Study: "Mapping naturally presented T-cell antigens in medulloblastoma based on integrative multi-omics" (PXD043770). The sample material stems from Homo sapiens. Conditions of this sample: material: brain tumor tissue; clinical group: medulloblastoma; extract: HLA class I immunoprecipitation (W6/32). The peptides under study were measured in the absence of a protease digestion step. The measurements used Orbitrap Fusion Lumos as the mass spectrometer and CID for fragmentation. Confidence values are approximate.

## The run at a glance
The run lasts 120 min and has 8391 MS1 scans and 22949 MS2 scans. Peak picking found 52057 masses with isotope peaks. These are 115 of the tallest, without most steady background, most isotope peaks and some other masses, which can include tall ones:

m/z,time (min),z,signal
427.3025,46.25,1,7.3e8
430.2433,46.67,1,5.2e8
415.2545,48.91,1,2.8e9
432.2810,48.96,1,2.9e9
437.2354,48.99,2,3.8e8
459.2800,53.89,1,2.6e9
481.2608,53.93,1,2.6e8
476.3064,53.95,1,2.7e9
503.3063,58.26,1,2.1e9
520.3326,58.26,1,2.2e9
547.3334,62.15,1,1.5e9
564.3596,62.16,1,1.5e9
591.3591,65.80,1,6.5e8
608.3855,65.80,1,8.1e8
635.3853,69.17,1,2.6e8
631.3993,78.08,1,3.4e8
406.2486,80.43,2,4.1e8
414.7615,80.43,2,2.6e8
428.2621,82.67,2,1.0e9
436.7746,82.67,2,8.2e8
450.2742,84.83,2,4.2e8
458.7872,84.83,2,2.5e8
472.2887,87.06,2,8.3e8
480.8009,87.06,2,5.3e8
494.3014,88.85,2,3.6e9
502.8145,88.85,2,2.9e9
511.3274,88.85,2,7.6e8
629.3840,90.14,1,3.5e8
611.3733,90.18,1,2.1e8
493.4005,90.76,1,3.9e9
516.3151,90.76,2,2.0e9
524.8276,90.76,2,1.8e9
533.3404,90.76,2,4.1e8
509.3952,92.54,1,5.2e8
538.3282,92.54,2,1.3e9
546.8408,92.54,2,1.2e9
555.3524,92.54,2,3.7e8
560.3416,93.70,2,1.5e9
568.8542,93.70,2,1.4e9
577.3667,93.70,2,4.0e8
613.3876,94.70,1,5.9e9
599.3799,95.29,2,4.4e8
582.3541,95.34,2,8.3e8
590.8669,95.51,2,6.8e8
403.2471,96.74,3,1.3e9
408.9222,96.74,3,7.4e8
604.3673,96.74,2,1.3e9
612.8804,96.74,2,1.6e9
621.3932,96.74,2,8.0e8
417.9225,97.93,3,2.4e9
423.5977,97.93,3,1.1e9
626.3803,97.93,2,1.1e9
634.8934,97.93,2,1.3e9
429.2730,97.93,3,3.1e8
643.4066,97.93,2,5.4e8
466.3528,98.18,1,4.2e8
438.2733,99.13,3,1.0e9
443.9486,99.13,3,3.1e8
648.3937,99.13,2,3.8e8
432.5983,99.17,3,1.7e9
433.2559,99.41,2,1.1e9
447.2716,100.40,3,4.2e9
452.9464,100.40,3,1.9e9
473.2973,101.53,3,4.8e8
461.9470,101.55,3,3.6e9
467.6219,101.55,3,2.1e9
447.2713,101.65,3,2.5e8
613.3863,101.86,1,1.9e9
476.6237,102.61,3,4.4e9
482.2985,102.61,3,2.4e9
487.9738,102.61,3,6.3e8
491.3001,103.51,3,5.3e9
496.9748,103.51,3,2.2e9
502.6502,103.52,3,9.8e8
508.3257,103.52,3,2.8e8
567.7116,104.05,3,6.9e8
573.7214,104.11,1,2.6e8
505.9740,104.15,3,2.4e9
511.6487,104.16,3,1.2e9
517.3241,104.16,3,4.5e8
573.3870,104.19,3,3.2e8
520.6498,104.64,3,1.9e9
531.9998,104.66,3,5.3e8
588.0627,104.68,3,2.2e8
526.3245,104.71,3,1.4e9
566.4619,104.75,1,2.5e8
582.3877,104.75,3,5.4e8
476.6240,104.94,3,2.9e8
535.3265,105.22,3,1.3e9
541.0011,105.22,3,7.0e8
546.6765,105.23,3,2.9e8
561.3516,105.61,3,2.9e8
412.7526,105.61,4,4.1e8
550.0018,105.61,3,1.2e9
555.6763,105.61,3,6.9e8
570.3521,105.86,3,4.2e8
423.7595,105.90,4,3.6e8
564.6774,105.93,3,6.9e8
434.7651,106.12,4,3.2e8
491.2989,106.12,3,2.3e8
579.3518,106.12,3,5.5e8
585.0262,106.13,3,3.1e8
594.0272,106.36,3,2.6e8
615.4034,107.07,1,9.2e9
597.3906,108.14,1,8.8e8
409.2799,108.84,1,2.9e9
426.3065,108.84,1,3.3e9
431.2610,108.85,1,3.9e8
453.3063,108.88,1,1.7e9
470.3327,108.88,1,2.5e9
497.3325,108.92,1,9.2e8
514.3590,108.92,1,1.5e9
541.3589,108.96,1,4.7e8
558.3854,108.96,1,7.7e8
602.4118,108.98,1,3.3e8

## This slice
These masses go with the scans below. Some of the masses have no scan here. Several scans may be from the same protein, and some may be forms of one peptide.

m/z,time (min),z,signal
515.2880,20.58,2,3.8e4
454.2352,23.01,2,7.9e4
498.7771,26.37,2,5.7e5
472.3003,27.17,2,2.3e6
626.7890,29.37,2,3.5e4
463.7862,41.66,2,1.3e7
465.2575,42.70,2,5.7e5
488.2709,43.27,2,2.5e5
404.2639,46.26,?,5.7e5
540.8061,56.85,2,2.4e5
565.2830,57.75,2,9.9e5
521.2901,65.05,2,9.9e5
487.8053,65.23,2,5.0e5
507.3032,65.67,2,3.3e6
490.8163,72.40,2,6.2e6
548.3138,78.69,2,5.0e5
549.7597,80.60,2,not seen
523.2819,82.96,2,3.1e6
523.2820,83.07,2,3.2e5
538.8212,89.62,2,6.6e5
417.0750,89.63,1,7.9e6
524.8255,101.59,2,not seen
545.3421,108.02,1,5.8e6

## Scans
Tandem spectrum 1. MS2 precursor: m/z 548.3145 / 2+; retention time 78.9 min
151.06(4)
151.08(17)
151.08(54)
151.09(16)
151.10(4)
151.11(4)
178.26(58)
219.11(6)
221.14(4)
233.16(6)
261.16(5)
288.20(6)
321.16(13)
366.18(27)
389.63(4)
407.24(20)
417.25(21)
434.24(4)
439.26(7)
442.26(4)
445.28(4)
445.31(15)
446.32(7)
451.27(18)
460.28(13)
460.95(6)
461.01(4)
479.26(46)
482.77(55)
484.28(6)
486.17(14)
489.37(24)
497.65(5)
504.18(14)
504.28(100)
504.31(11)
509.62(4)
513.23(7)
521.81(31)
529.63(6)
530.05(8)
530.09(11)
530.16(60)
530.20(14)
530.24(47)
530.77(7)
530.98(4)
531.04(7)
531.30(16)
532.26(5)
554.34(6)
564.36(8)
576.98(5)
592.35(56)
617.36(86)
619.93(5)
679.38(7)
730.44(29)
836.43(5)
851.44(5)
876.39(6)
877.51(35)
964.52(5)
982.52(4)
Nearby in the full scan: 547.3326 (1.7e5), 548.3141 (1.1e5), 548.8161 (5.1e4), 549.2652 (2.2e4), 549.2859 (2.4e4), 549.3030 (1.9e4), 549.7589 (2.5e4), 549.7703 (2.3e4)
Peak annotations:
y2 +RL 288.20
y3 +E 417.25
y4 +S 504.28
y5 +I 617.36
y6 +L 730.44
y7 +F 877.51
y7^2 439.26
b2 +FA 219.11
b3 +F 366.18
b4 +L 479.26
b5 +I 592.35
b6 +S 679.38
b8 +ER 964.52
b8^2 482.77
a4 451.27
a5 564.36
int FL-28 233.16
int FL 261.16
int AFLI 445.28
Interpretation: FAFLISERL
Estimated confidence: very strong
Protein: Transmembrane protein 69 (TMEM69, Q5SWH9)

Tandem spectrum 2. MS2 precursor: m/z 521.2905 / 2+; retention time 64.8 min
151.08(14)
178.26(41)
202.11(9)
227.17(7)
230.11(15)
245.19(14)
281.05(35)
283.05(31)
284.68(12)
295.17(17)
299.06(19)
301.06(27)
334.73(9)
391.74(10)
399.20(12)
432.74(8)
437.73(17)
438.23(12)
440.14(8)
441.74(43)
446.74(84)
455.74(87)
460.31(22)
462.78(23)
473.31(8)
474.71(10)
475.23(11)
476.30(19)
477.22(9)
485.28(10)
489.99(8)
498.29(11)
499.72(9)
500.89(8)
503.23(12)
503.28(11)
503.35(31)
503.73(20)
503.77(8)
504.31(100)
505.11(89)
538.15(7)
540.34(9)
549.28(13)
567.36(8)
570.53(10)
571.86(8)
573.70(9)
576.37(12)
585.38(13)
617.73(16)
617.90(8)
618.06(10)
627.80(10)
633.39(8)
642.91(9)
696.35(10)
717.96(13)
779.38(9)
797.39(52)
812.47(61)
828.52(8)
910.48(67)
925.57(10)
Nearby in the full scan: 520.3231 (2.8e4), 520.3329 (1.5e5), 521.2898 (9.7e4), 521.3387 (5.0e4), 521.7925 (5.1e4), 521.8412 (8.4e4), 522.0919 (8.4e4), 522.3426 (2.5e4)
Peak annotations:
y2 +II 245.19
y6 812.47
b2 +TQ 230.11
b4 +YR 549.28
b5 +F 696.35
b6 +T 797.39
b6^2 399.20
b7 +I 910.48
b7^2 455.74
y2-18 227.17
b6-18 779.38
b7-18^2 446.74
Interpretation: TQYRFTII
Estimated confidence: very strong
Protein: Embigin (EMB, Q6PCB8)

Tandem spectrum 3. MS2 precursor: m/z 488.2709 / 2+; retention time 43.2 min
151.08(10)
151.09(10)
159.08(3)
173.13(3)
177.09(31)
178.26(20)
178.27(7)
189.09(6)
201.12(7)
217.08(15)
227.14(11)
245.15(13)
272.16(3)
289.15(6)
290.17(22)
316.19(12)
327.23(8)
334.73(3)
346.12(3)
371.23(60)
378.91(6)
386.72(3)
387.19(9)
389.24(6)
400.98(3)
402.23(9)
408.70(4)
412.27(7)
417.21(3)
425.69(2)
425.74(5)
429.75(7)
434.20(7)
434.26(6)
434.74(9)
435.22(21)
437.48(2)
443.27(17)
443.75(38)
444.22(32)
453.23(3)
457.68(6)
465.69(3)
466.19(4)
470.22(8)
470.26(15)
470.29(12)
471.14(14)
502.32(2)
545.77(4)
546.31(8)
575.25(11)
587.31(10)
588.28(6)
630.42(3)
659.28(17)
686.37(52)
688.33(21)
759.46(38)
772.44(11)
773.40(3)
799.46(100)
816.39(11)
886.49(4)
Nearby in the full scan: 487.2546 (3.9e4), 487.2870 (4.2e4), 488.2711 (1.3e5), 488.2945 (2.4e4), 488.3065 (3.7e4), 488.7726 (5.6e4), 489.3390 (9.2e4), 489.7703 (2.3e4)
Peak annotations:
y2 +SA 177.09
y3 +I 290.17
y4 +V 389.24
y5 +L 502.32
y6 +K 630.42
y7 +E 759.46
b2 +SE 217.08
b3 +E 346.12
b5 +KL 587.31
b6 +V 686.37
b7 +I 799.46
b8 +S 886.49
b8^2 443.75
y2-18 159.08
y3-18 272.16
y4-18 371.23
b8-18^2 434.74
a2 189.09
int IS-28 173.13
int IS 201.12
int EEK 387.19
Interpretation: SEEKLVISA
Estimated confidence: very strong
Protein: Exocyst complex component 4 (EXOC4, Q96A65)

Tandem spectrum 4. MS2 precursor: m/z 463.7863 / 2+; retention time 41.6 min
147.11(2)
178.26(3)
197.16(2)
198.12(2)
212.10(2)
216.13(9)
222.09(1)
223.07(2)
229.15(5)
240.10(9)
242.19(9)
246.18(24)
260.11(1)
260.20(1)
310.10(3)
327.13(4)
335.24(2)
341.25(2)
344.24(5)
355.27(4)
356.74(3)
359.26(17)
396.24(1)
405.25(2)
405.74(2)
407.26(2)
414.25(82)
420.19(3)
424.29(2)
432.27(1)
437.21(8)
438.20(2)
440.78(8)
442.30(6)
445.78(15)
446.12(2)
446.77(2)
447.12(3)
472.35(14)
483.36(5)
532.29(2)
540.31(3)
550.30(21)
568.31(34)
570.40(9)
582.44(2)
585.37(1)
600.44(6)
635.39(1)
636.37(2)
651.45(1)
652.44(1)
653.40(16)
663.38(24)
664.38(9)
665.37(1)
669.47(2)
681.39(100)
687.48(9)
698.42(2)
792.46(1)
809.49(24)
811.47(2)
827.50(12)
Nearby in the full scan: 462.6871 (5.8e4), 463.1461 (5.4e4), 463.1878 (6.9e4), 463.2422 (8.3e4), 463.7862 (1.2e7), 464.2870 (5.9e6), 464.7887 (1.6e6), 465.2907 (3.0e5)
Peak annotations:
y2 +KV 246.18
y3 +L 359.26
y4 +I 472.35
y5 +K 600.44
y6 +S 687.48
y6^2 344.24
b2 +[-17.0265]-QQ 240.10
b3 +S 327.13
b5 +KI 568.31
b6 +L 681.39
b7 +K 809.49
b7^2 405.25
y2-17 229.15
y3-18 341.25
y6-18 669.47
y6-18^2 335.24
b2-18 222.09
b2-17 223.07
b3-17 310.10
b4-18 437.21
b4-17 438.20
b5-18 550.30
b6-18 663.38
b7-17 792.46
b7-18^2 396.24
a2 212.10
a5 540.31
a6 653.40
int SK-18 198.12
int SK 216.13
int KI 242.19
int KIL 355.27
int SKIL 442.30
int KILK 483.36
Interpretation: [-17.0265]-QQSKILKV
Estimated confidence: very strong
Protein: Heat shock protein HSP 90-alpha (HSP90AA1, P07900) (or a close relative)

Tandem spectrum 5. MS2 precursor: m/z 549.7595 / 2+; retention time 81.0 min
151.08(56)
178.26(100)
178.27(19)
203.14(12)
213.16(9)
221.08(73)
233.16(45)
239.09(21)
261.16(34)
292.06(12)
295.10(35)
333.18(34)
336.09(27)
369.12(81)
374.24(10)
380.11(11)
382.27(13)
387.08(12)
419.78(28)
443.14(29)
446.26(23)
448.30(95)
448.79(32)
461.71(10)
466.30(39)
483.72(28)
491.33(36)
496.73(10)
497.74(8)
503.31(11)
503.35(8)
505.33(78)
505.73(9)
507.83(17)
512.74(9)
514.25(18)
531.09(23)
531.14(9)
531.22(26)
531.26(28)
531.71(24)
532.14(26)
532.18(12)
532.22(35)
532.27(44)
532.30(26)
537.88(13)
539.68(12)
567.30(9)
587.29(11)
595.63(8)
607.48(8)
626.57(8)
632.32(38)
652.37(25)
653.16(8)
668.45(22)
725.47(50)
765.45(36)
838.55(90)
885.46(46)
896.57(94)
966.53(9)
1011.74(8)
Peak annotations: no ion series assigned
Interpretation: no reliable match
Part of the spectrum fits: FLLGPRLVLA (2+, m/z 549.86): y2 203.14, b2 261.16, b3 374.24, y6 668.45, y7 725.47, y8 838.55, b8 896.57

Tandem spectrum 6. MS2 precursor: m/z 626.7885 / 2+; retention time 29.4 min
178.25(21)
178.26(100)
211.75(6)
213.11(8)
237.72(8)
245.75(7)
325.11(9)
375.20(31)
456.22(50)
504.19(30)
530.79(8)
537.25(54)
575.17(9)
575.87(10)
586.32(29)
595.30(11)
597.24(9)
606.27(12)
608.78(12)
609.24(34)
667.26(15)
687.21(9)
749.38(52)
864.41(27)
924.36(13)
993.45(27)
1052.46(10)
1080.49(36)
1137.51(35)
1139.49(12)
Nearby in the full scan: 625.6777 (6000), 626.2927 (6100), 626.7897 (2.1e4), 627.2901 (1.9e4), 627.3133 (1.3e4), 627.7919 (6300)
Peak annotations:
y5 504.19
y6 +Y 667.26
y8 +QE 924.36
y9 +K 1052.46
y10 +S 1139.49
b5 586.32
b6 +Y 749.38
b6^2 375.20
b7 +D 864.41
b8 +E 993.45
b9 +S 1080.49
b10 +G 1137.51
Interpretation: ISKQEYDESGP
Estimated confidence: very strong
Protein: Actin, cytoplasmic 2 (ACTG1, P63261) (or a close relative)

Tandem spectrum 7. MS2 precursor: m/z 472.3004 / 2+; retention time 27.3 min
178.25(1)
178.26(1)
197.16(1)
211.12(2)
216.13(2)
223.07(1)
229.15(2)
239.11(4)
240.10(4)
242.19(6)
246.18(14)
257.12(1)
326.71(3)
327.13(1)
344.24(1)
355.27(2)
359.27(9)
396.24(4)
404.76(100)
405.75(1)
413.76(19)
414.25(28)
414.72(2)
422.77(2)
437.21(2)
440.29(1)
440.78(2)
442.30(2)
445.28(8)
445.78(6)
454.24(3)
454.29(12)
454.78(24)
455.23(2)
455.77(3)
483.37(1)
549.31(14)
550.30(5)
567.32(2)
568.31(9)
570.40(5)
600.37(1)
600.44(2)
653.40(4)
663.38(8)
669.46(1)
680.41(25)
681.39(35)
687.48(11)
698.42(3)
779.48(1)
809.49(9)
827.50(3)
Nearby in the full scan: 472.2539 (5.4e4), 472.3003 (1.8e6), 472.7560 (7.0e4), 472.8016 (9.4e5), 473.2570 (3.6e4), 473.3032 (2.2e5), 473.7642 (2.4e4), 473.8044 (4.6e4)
Relative to scan 4, the neutral mass is about 17.03 Da heavier. The peaks in common include scan 4's y2, y3, y5, y6 and y6^2. Shifted by that mass, divided by the ion's charge: scan 4's b2 to 257.12, b6 to 698.42, b7^2 to 413.76.
Peak annotations:
y2 +KV 246.18
y3 +L 359.27
y5 +KI 600.44
y6 +S 687.48
y6^2 344.24
b2 +QQ 257.12
b6 698.42
b7^2 +K 413.76
y2-17 229.15
y6-18 669.46
b2-18 239.11
b2-17 240.10
b3-17 327.13
b4-18 454.24
b4-17 455.23
b5-18 567.32
b5-17 568.31
b6-18 680.41
b6-17 681.39
b7-17 809.49
b7-18^2 404.76
int SK 216.13
int KI 242.19
int KIL 355.27
int SKIL 442.30
int KILK 483.37
Interpretation: QQSKILKV
Estimated confidence: very strong
Protein: Heat shock protein HSP 90-alpha (HSP90AA1, P07900) (or a close relative)

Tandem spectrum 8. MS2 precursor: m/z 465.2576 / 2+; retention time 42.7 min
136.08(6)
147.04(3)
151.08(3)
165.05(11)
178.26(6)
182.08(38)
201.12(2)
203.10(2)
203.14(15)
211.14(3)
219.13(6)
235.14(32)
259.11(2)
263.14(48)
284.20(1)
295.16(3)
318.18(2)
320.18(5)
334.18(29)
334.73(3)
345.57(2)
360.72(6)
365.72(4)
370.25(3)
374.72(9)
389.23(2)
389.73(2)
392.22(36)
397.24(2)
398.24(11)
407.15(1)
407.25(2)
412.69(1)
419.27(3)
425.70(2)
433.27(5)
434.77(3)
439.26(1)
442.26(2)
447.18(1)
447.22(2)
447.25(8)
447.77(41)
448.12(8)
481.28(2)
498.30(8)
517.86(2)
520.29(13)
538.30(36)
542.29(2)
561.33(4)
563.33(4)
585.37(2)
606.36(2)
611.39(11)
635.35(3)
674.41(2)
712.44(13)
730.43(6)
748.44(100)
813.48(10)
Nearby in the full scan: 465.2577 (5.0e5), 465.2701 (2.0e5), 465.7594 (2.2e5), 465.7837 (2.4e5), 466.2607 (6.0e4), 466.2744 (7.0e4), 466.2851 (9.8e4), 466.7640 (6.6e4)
Peak annotations:
y1 +Y 182.08
y2 +I 295.16
y3 +P 392.22
b2 +VT 201.12
b5 +HTV 538.30
b6 +P 635.35
b6^2 318.18
b7 +I 748.44
b7^2 374.72
b5-18 520.29
b7-18 730.43
b7-18^2 365.72
int PI 211.14
Imm-Y 136.08
Interpretation: VTHTVPIY
Estimated confidence: moderate
Protein: Actin, cytoplasmic 2 (ACTG1, P63261) (or a close relative), if the peptide is right

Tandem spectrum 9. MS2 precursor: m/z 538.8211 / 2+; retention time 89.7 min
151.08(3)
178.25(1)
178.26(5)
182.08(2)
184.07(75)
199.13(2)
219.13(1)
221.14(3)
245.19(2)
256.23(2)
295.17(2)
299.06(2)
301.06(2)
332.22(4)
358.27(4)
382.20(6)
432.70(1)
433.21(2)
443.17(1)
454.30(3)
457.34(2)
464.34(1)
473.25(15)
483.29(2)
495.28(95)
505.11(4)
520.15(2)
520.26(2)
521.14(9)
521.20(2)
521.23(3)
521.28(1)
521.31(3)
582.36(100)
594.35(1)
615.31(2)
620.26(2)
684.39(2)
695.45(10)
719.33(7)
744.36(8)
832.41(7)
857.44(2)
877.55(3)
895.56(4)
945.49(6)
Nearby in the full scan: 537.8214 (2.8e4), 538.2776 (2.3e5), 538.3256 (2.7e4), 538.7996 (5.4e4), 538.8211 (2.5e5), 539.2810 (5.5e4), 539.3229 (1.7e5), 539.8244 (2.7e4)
Peak annotations:
y1 +Y 182.08
y2 +L 295.17
y3 +S 382.20
y4 +L 495.28
y5 +V 594.35
b5 483.29
b6 +V 582.36
b7 +L 695.45
b9 +SL 895.56
b9-18 877.55
Interpretation: VAIQAVLSLY
Estimated confidence: very strong
Protein: Actin, cytoplasmic 2 (ACTG1, P63261) (or a close relative)

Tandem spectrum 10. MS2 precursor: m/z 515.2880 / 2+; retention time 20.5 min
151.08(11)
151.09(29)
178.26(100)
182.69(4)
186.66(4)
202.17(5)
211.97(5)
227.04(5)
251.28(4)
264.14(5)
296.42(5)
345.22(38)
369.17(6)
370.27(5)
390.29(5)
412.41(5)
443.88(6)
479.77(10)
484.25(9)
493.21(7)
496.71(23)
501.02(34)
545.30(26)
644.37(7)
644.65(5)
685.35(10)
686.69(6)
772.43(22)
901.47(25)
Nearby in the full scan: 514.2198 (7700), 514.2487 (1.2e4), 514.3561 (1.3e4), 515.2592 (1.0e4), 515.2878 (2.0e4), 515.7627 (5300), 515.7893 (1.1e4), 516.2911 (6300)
Peak annotations:
y3 +VRA 345.22
y5 +AE 545.30
y6 +V 644.37
y7 +Q 772.43
y8 +E 901.47
b6 685.35
b3-17 369.17
Interpretation: KEQVAEVRA
Estimated confidence: very strong
Protein: Apolipoprotein E (APOE, P02649)

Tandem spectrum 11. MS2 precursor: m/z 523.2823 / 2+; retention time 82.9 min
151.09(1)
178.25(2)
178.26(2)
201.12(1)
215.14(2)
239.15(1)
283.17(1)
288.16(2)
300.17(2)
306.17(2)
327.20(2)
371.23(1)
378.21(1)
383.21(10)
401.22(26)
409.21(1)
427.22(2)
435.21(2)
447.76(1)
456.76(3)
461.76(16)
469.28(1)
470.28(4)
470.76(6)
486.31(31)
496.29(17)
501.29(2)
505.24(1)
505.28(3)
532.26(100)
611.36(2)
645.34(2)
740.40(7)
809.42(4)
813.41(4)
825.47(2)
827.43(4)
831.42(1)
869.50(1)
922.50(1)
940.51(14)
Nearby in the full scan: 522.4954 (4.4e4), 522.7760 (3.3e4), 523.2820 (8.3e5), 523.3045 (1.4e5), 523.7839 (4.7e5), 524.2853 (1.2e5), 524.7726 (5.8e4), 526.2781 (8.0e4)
Peak annotations:
y3 +SLS 306.17
y4 +E 435.21
y5 +P 532.26
y6 +L 645.34
y7 +W 831.42
b2 +LT 215.14
b3 +W 401.22
b5 +LP 611.36
b6 +E 740.40
b7 +S 827.43
b8 +L 940.51
y2-18 201.12
y3-18 288.16
y7-18 813.41
b3-18 383.21
b4-18 496.29
b7-18 809.42
b8-18 922.50
int WL 300.17
int LPES 427.22
Interpretation: LTWLPESLS
Estimated confidence: very strong
Protein: Twisted gastrulation protein homolog 1 (TWSG1, Q9GZX9)

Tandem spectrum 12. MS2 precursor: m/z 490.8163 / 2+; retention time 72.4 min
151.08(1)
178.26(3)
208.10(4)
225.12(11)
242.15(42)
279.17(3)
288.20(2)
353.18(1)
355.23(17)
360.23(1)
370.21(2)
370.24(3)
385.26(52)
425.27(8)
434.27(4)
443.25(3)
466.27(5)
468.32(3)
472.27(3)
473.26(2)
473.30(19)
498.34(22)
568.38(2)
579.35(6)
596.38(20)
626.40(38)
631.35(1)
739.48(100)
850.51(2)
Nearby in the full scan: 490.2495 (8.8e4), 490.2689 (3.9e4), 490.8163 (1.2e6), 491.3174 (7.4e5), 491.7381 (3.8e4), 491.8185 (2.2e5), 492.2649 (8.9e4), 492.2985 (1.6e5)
Peak annotations:
y2 +RI 288.20
y3 +P 385.26
y4 +I 498.34
y5 +Q 626.40
y6 +L 739.48
y6^2 370.24
y7^2 +Q 434.27
b2 +LQ 242.15
b3 +L 355.23
b5 +QI 596.38
b7^2 +PR 425.27
y7-17 850.51
b2-17 225.12
b4-17 466.27
b5-17 579.35
a5 568.38
int QLQ 370.21
Interpretation: LQLQIPRI
Estimated confidence: strong
Other contenders: LQLQLPRL (very weak)
Mass alone cannot separate the I and L versions.
Protein: Proteasome activator complex subunit 1 (PSME1, Q06323) (or a close relative)

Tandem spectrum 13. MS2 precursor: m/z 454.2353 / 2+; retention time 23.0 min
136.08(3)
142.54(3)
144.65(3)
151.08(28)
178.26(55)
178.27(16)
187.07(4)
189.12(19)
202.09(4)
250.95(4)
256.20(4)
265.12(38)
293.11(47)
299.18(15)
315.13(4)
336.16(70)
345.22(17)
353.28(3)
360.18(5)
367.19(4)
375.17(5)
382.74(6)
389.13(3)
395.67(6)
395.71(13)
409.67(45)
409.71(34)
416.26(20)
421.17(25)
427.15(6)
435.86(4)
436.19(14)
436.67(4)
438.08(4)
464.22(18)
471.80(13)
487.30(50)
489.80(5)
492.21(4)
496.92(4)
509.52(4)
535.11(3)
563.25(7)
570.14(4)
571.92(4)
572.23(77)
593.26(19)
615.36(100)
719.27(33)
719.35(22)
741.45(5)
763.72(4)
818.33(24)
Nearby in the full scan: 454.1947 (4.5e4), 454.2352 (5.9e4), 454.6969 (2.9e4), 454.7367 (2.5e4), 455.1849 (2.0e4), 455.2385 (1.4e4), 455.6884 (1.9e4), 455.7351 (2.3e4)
Peak annotations:
y2 +VA 189.12
y3 +R 345.22
y4 +A 416.26
y5 +A 487.30
y6 +Q 615.36
b2 +YE 293.11
b3 +Q 421.17
b4 +A 492.21
b5 +A 563.25
b6 +R 719.35
b6^2 360.18
b7^2 +V 409.71
a2 265.12
Imm-Y 136.08
Interpretation: YEQAARVA
Estimated confidence: very strong
Protein: T-complex protein 1 subunit epsilon (CCT5, P48643)
Probable second peptide in the scan: GEQEGAM[+15.9949]VA (2+, m/z 454.19): b2 187.07, b3 315.13, y3 336.16, y5 464.22, b6 572.23, y6 593.26, b7 719.27, b8 818.33

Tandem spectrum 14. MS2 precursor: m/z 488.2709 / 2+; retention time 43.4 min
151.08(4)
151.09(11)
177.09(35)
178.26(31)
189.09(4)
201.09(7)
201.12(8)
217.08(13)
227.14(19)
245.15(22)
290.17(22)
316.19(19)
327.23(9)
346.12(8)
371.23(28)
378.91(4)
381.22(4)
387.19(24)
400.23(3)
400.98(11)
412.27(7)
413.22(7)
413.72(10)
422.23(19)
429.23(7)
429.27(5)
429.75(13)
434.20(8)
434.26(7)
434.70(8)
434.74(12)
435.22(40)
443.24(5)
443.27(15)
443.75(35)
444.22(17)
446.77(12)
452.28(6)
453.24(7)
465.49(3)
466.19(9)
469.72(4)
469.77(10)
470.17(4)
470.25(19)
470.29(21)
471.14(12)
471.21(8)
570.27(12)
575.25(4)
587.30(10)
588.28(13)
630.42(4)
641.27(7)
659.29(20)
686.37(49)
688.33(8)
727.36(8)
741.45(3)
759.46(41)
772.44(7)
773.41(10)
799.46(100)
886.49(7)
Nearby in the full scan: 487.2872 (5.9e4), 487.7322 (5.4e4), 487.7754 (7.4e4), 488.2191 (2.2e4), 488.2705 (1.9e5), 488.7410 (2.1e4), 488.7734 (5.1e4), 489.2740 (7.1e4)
Same precursor as scan 3 and at about the same time. Shared peaks include that scan's b6, b7, b8, b8^2, y2, y3, y6 and y7.
Peak annotations:
y2 +SA 177.09
y3 +I 290.17
y6 +KLV 630.42
y7 +E 759.46
b2 +SE 217.08
b3 +E 346.12
b5 +KL 587.30
b6 +V 686.37
b7 +I 799.46
b7^2 400.23
b8 +S 886.49
b8^2 443.75
y4-18 371.23
y7-18 741.45
b8-18^2 434.74
a2 189.09
int IS 201.12
int EEK 387.19
Interpretation: SEEKLVISA
Estimated confidence: very strong
Protein: Exocyst complex component 4 (EXOC4, Q96A65)

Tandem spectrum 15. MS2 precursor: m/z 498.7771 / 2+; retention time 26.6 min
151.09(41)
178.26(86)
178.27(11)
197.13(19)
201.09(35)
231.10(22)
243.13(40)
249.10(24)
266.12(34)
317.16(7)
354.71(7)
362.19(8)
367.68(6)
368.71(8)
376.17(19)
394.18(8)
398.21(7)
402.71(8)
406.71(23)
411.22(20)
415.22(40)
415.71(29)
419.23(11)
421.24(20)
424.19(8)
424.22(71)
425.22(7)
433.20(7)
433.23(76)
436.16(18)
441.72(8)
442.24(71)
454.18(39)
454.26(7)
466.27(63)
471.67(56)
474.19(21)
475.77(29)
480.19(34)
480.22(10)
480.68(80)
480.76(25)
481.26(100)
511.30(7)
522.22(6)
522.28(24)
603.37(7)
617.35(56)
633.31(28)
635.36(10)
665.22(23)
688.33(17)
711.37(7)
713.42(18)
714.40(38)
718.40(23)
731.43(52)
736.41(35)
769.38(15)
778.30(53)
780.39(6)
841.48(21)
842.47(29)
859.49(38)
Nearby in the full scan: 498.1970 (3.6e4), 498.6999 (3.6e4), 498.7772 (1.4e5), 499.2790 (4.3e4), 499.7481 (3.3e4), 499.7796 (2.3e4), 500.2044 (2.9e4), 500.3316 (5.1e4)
Peak annotations:
y3 +TEI 362.19
y5 +KL 603.37
y6 +Q 731.43
y7 +Q 859.49
b2 +HQ 266.12
b3 +Q 394.18
b4 +K 522.28
b5 +L 635.36
b6 +T 736.41
b6^2 368.71
b7^2 +E 433.23
y2-18 243.13
y6-18 713.42
y6-17 714.40
y7-18 841.48
y7-17 842.47
y7-18^2 421.24
b2-17 249.10
b3-18 376.17
b5-18 617.35
b6-18 718.40
b7-18^2 424.22
Interpretation: HQQKLTEI
Estimated confidence: very strong
Protein: Thyroid receptor-interacting protein 11 (TRIP11, Q15643)

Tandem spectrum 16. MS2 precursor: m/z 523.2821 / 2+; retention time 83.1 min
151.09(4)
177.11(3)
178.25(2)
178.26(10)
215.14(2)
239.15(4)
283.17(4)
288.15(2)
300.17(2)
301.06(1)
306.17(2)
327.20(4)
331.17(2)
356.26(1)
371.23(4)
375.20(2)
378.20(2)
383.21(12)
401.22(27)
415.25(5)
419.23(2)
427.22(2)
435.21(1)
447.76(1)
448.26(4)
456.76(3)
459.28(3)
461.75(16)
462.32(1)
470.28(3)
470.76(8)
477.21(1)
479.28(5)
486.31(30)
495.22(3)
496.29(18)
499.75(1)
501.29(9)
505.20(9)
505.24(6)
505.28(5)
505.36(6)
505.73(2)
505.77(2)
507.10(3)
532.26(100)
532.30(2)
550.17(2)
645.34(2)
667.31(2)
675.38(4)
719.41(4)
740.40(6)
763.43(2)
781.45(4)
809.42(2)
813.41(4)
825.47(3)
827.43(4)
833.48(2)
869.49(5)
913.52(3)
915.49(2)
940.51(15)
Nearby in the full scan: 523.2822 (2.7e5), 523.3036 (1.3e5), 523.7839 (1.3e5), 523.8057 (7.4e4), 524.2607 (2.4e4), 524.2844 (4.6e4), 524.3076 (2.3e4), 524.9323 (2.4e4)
The same precursor as scan 11 and at about the same time. The peaks in common include scan 11's b3, b6, b7, b8, y3, y4, y5 and y6.
Peak annotations:
y3 +SLS 306.17
y4 +E 435.21
y5 +P 532.26
y6 +L 645.34
b2 +LT 215.14
b3 +W 401.22
b6 +LPE 740.40
b7 +S 827.43
b8 +L 940.51
y3-18 288.15
y7-18 813.41
b3-18 383.21
b4-18 496.29
b7-18 809.42
int WL 300.17
int LPES 427.22
Interpretation: LTWLPESLS
Estimated confidence: very strong
Protein: Twisted gastrulation protein homolog 1 (TWSG1, Q9GZX9)

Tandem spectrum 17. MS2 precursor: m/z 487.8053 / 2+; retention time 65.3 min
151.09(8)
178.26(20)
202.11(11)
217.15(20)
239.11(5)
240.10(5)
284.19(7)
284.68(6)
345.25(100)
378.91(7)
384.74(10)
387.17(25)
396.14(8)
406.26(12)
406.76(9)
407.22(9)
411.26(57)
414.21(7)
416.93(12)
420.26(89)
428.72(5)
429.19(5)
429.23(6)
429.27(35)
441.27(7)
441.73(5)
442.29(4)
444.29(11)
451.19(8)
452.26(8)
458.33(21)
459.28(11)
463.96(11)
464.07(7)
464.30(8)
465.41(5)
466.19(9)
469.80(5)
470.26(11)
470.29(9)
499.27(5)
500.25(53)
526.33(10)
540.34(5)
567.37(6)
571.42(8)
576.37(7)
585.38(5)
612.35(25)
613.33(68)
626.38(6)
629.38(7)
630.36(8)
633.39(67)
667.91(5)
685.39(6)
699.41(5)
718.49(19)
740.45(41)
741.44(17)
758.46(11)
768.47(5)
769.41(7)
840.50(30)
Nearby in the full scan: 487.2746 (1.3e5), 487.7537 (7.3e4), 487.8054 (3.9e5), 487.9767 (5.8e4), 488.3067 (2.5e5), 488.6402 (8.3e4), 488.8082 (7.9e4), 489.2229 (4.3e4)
Peak annotations:
y2 +VV 217.15
y3 +K 345.25
y4 +L 458.33
y5 +L 571.42
y6 +F 718.49
b5 630.36
b6 +K 758.46
b7^2 +V 429.27
b2-18 239.11
b2-17 240.10
b3-17 387.17
b4-18 499.27
b4-17 500.25
b5-18 612.35
b5-17 613.33
b6-18 740.45
b7-17 840.50
b7-18^2 420.26
Interpretation: QQFLLKVV
Estimated confidence: very strong
Protein: Rab3 GTPase-activating protein non-catalytic subunit (RAB3GAP2, Q9H2M9)

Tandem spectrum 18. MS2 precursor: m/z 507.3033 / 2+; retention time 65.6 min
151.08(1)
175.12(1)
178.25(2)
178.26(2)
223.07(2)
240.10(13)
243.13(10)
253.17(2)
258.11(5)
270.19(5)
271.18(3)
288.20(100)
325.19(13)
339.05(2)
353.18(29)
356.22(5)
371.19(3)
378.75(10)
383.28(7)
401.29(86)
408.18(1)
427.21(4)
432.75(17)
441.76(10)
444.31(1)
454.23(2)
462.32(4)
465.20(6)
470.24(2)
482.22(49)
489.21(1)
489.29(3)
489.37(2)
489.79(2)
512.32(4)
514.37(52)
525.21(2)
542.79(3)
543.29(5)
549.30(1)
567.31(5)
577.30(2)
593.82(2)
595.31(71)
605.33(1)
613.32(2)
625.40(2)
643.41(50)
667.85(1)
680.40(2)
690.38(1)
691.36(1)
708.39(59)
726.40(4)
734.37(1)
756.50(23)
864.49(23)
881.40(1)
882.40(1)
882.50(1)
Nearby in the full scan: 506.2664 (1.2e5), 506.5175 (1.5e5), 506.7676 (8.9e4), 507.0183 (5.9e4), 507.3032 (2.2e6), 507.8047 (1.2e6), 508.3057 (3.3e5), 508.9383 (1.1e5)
Peak annotations:
y2 +RI 288.20
y3 +I 401.29
y4 +I 514.37
y5 +E 643.41
y6 +I 756.50
y6^2 378.75
b2 +EQ 258.11
b3 +I 371.19
b5 +EI 613.32
b6 +I 726.40
b7 +R 882.50
b7^2 441.76
y2-18 270.19
y2-17 271.18
y3-18 383.28
y5-18 625.40
b2-18 240.10
b3-18 353.18
b4-18 482.22
b5-18 595.31
b6-18 708.39
b7-18 864.49
b7-18^2 432.75
int IE 243.13
int IEI 356.22
int EIIR 512.32
Interpretation: EQIEIIRI
Estimated confidence: very strong
Protein: FYN-binding protein 1 (FYB1, O15117)
Probable second peptide in the scan: VQYTLEM[+15.9949]I (2+, m/z 506.75): y3 408.18, b5 605.33, b6 734.37, b7 881.40

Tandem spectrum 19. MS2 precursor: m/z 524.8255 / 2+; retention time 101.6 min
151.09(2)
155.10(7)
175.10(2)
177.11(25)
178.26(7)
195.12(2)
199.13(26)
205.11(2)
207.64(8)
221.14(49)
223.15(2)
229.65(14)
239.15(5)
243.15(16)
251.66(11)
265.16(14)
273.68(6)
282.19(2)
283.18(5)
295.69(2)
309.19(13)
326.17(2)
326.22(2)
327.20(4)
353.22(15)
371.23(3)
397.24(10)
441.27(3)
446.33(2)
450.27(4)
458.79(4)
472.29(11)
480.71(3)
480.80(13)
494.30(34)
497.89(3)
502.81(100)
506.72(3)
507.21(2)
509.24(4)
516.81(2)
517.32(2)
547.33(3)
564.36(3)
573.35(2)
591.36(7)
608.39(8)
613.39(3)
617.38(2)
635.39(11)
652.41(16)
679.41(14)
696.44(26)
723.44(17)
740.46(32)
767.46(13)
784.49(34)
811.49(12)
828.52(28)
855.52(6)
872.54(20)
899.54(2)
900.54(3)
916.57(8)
Peak annotations: no ion series assigned
Interpretation: not identified

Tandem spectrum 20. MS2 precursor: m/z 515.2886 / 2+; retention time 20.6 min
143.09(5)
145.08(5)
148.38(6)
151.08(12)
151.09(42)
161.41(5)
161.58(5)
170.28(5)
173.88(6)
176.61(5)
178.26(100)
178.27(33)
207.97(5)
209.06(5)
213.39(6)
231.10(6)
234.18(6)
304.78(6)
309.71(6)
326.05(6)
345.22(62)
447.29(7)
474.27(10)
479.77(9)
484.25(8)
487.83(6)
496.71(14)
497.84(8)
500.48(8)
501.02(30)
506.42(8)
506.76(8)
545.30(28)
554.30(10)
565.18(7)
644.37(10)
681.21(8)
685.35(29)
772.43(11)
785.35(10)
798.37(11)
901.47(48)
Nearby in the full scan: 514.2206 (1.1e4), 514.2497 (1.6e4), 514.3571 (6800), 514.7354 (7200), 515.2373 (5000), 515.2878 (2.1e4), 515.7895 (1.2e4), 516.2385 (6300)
The same precursor as scan 10 and at about the same time. The peaks in common include scan 10's b6, y3, y5, y6, y7 and y8.
Peak annotations:
y3 +VRA 345.22
y4 +E 474.27
y5 +A 545.30
y6 +V 644.37
y7 +Q 772.43
y8 +E 901.47
b6 685.35
Interpretation: KEQVAEVRA
Estimated confidence: very strong
Protein: Apolipoprotein E (APOE, P02649)

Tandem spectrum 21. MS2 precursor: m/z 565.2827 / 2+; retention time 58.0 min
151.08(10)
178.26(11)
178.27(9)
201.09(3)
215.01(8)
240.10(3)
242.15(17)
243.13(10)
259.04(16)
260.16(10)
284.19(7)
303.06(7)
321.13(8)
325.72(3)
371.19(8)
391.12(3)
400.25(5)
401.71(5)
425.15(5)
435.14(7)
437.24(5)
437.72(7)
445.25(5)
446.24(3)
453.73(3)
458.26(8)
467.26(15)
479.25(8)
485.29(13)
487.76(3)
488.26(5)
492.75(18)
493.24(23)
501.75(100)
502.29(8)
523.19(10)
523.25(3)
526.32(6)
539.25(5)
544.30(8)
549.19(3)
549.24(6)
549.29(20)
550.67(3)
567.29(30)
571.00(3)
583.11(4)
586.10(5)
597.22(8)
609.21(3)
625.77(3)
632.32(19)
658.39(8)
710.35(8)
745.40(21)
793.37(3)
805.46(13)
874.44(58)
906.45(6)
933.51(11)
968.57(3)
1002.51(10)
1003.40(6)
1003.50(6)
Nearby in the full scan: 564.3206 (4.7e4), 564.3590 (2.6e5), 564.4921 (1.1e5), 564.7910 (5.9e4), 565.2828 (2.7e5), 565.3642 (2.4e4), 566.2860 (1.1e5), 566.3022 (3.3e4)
Peak annotations: no ion series assigned
Interpretation: not identified

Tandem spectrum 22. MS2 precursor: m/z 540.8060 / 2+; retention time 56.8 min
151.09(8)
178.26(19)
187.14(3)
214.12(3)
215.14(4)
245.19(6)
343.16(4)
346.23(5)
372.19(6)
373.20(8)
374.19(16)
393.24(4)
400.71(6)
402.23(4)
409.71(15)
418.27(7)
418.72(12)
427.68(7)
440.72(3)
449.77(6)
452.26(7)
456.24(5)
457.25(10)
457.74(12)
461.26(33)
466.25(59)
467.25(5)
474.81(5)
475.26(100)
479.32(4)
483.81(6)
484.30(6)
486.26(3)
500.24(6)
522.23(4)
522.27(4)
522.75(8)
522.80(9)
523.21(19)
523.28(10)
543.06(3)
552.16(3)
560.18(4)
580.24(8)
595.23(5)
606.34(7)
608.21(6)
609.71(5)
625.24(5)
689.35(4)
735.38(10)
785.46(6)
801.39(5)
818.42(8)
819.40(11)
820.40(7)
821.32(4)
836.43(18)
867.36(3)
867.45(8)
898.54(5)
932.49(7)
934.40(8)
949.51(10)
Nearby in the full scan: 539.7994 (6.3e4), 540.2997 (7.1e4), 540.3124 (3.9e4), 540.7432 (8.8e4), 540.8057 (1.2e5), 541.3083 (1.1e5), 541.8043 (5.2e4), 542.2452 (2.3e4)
Peak annotations:
y2 +LI 245.19
y3 +T 346.23
b5 606.34
b6 +E 735.38
b7 +T 836.43
b7^2 418.72
b8 +L 949.51
b8^2 475.26
b7-18 818.42
b7-17 819.40
b7-18^2 409.71
b8-17 932.49
b8-18^2 466.25
int TL-28 187.14
int TL 215.14
Interpretation: QQHVIETLI
Estimated confidence: moderate
Protein: T-complex protein 1 subunit epsilon (CCT5, P48643), if the peptide is right

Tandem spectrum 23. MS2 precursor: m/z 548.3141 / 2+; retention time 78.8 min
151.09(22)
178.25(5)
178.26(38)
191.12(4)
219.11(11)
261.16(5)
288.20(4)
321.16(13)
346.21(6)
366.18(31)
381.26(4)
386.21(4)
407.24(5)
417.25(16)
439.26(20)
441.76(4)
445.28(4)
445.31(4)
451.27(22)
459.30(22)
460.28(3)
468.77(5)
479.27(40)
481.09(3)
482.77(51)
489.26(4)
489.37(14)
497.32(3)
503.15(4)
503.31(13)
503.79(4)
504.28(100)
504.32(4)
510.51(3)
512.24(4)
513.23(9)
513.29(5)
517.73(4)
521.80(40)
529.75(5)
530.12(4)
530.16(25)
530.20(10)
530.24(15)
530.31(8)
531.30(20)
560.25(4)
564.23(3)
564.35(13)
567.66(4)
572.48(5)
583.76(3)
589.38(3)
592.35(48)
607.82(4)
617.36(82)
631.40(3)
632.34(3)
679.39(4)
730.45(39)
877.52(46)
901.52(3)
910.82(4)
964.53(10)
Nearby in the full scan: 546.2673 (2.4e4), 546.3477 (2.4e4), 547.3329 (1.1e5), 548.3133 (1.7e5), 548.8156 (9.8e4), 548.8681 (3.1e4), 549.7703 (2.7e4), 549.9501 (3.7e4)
The same precursor as scan 1 and at about the same time. Recurring here: that scan's b8^2, y2, y3, y4, y5, y6, y7 and y7^2.
Peak annotations:
y2 +RL 288.20
y3 +E 417.25
y4 +S 504.28
y5 +I 617.36
y6 +L 730.45
y7 +F 877.52
y7^2 439.26
b2 +FA 219.11
b3 +F 366.18
b4 +L 479.27
b5 +I 592.35
b6 +S 679.39
b8 +ER 964.53
b8^2 482.77
a2 191.12
a4 451.27
a5 564.35
int FL 261.16
int AFLI 445.28
Interpretation: FAFLISERL
Estimated confidence: very strong
Protein: Transmembrane protein 69 (TMEM69, Q5SWH9)

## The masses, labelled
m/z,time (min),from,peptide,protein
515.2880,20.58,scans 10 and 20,KEQVAEVRA,APOE
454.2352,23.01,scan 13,YEQAARVA,CCT5
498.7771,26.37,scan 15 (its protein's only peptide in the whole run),HQQKLTEI,TRIP11 (rests on one peptide)
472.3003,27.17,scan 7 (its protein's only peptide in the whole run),QQSKILKV,HSP90AA1 (or a close relative) (rests on one peptide)
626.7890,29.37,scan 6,ISKQEYDESGP,ACTG1 (or a close relative)
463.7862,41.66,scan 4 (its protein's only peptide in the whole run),[-17.0265]-QQSKILKV,HSP90AA1 (or a close relative) (rests on one peptide)
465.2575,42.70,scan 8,VTHTVPIY (uncertain),"ACTG1 (or a close relative), if the peptide is right"
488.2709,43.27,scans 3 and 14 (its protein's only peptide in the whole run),SEEKLVISA,EXOC4 (rests on one peptide)
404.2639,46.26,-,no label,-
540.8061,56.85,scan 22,QQHVIETLI (uncertain),"CCT5, if the peptide is right"
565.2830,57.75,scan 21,no label,-
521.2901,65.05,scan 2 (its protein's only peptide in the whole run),TQYRFTII,EMB (rests on one peptide)
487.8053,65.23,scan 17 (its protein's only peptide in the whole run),QQFLLKVV,RAB3GAP2 (rests on one peptide)
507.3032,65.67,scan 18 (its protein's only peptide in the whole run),EQIEIIRI,FYB1 (rests on one peptide)
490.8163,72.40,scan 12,LQLQIPRI,PSME1 (or a close relative)
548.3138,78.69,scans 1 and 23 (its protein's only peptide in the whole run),FAFLISERL,TMEM69 (rests on one peptide)
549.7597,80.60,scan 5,no label,-
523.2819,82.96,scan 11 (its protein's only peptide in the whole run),LTWLPESLS,TWSG1 (rests on one peptide)
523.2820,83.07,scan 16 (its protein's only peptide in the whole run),LTWLPESLS,TWSG1 (rests on one peptide)
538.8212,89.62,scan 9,VAIQAVLSLY,ACTG1 (or a close relative)
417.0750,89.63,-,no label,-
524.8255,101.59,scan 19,no label,-
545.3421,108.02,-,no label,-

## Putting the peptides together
- Scans 6 and 9: 2 peptides of Actin, cytoplasmic 2 (ACTG1, P63261). These scans cover residues 134-143 and 357-367 of its 375 residues. Each could also come from a close relative. Scan 8 may belong here too.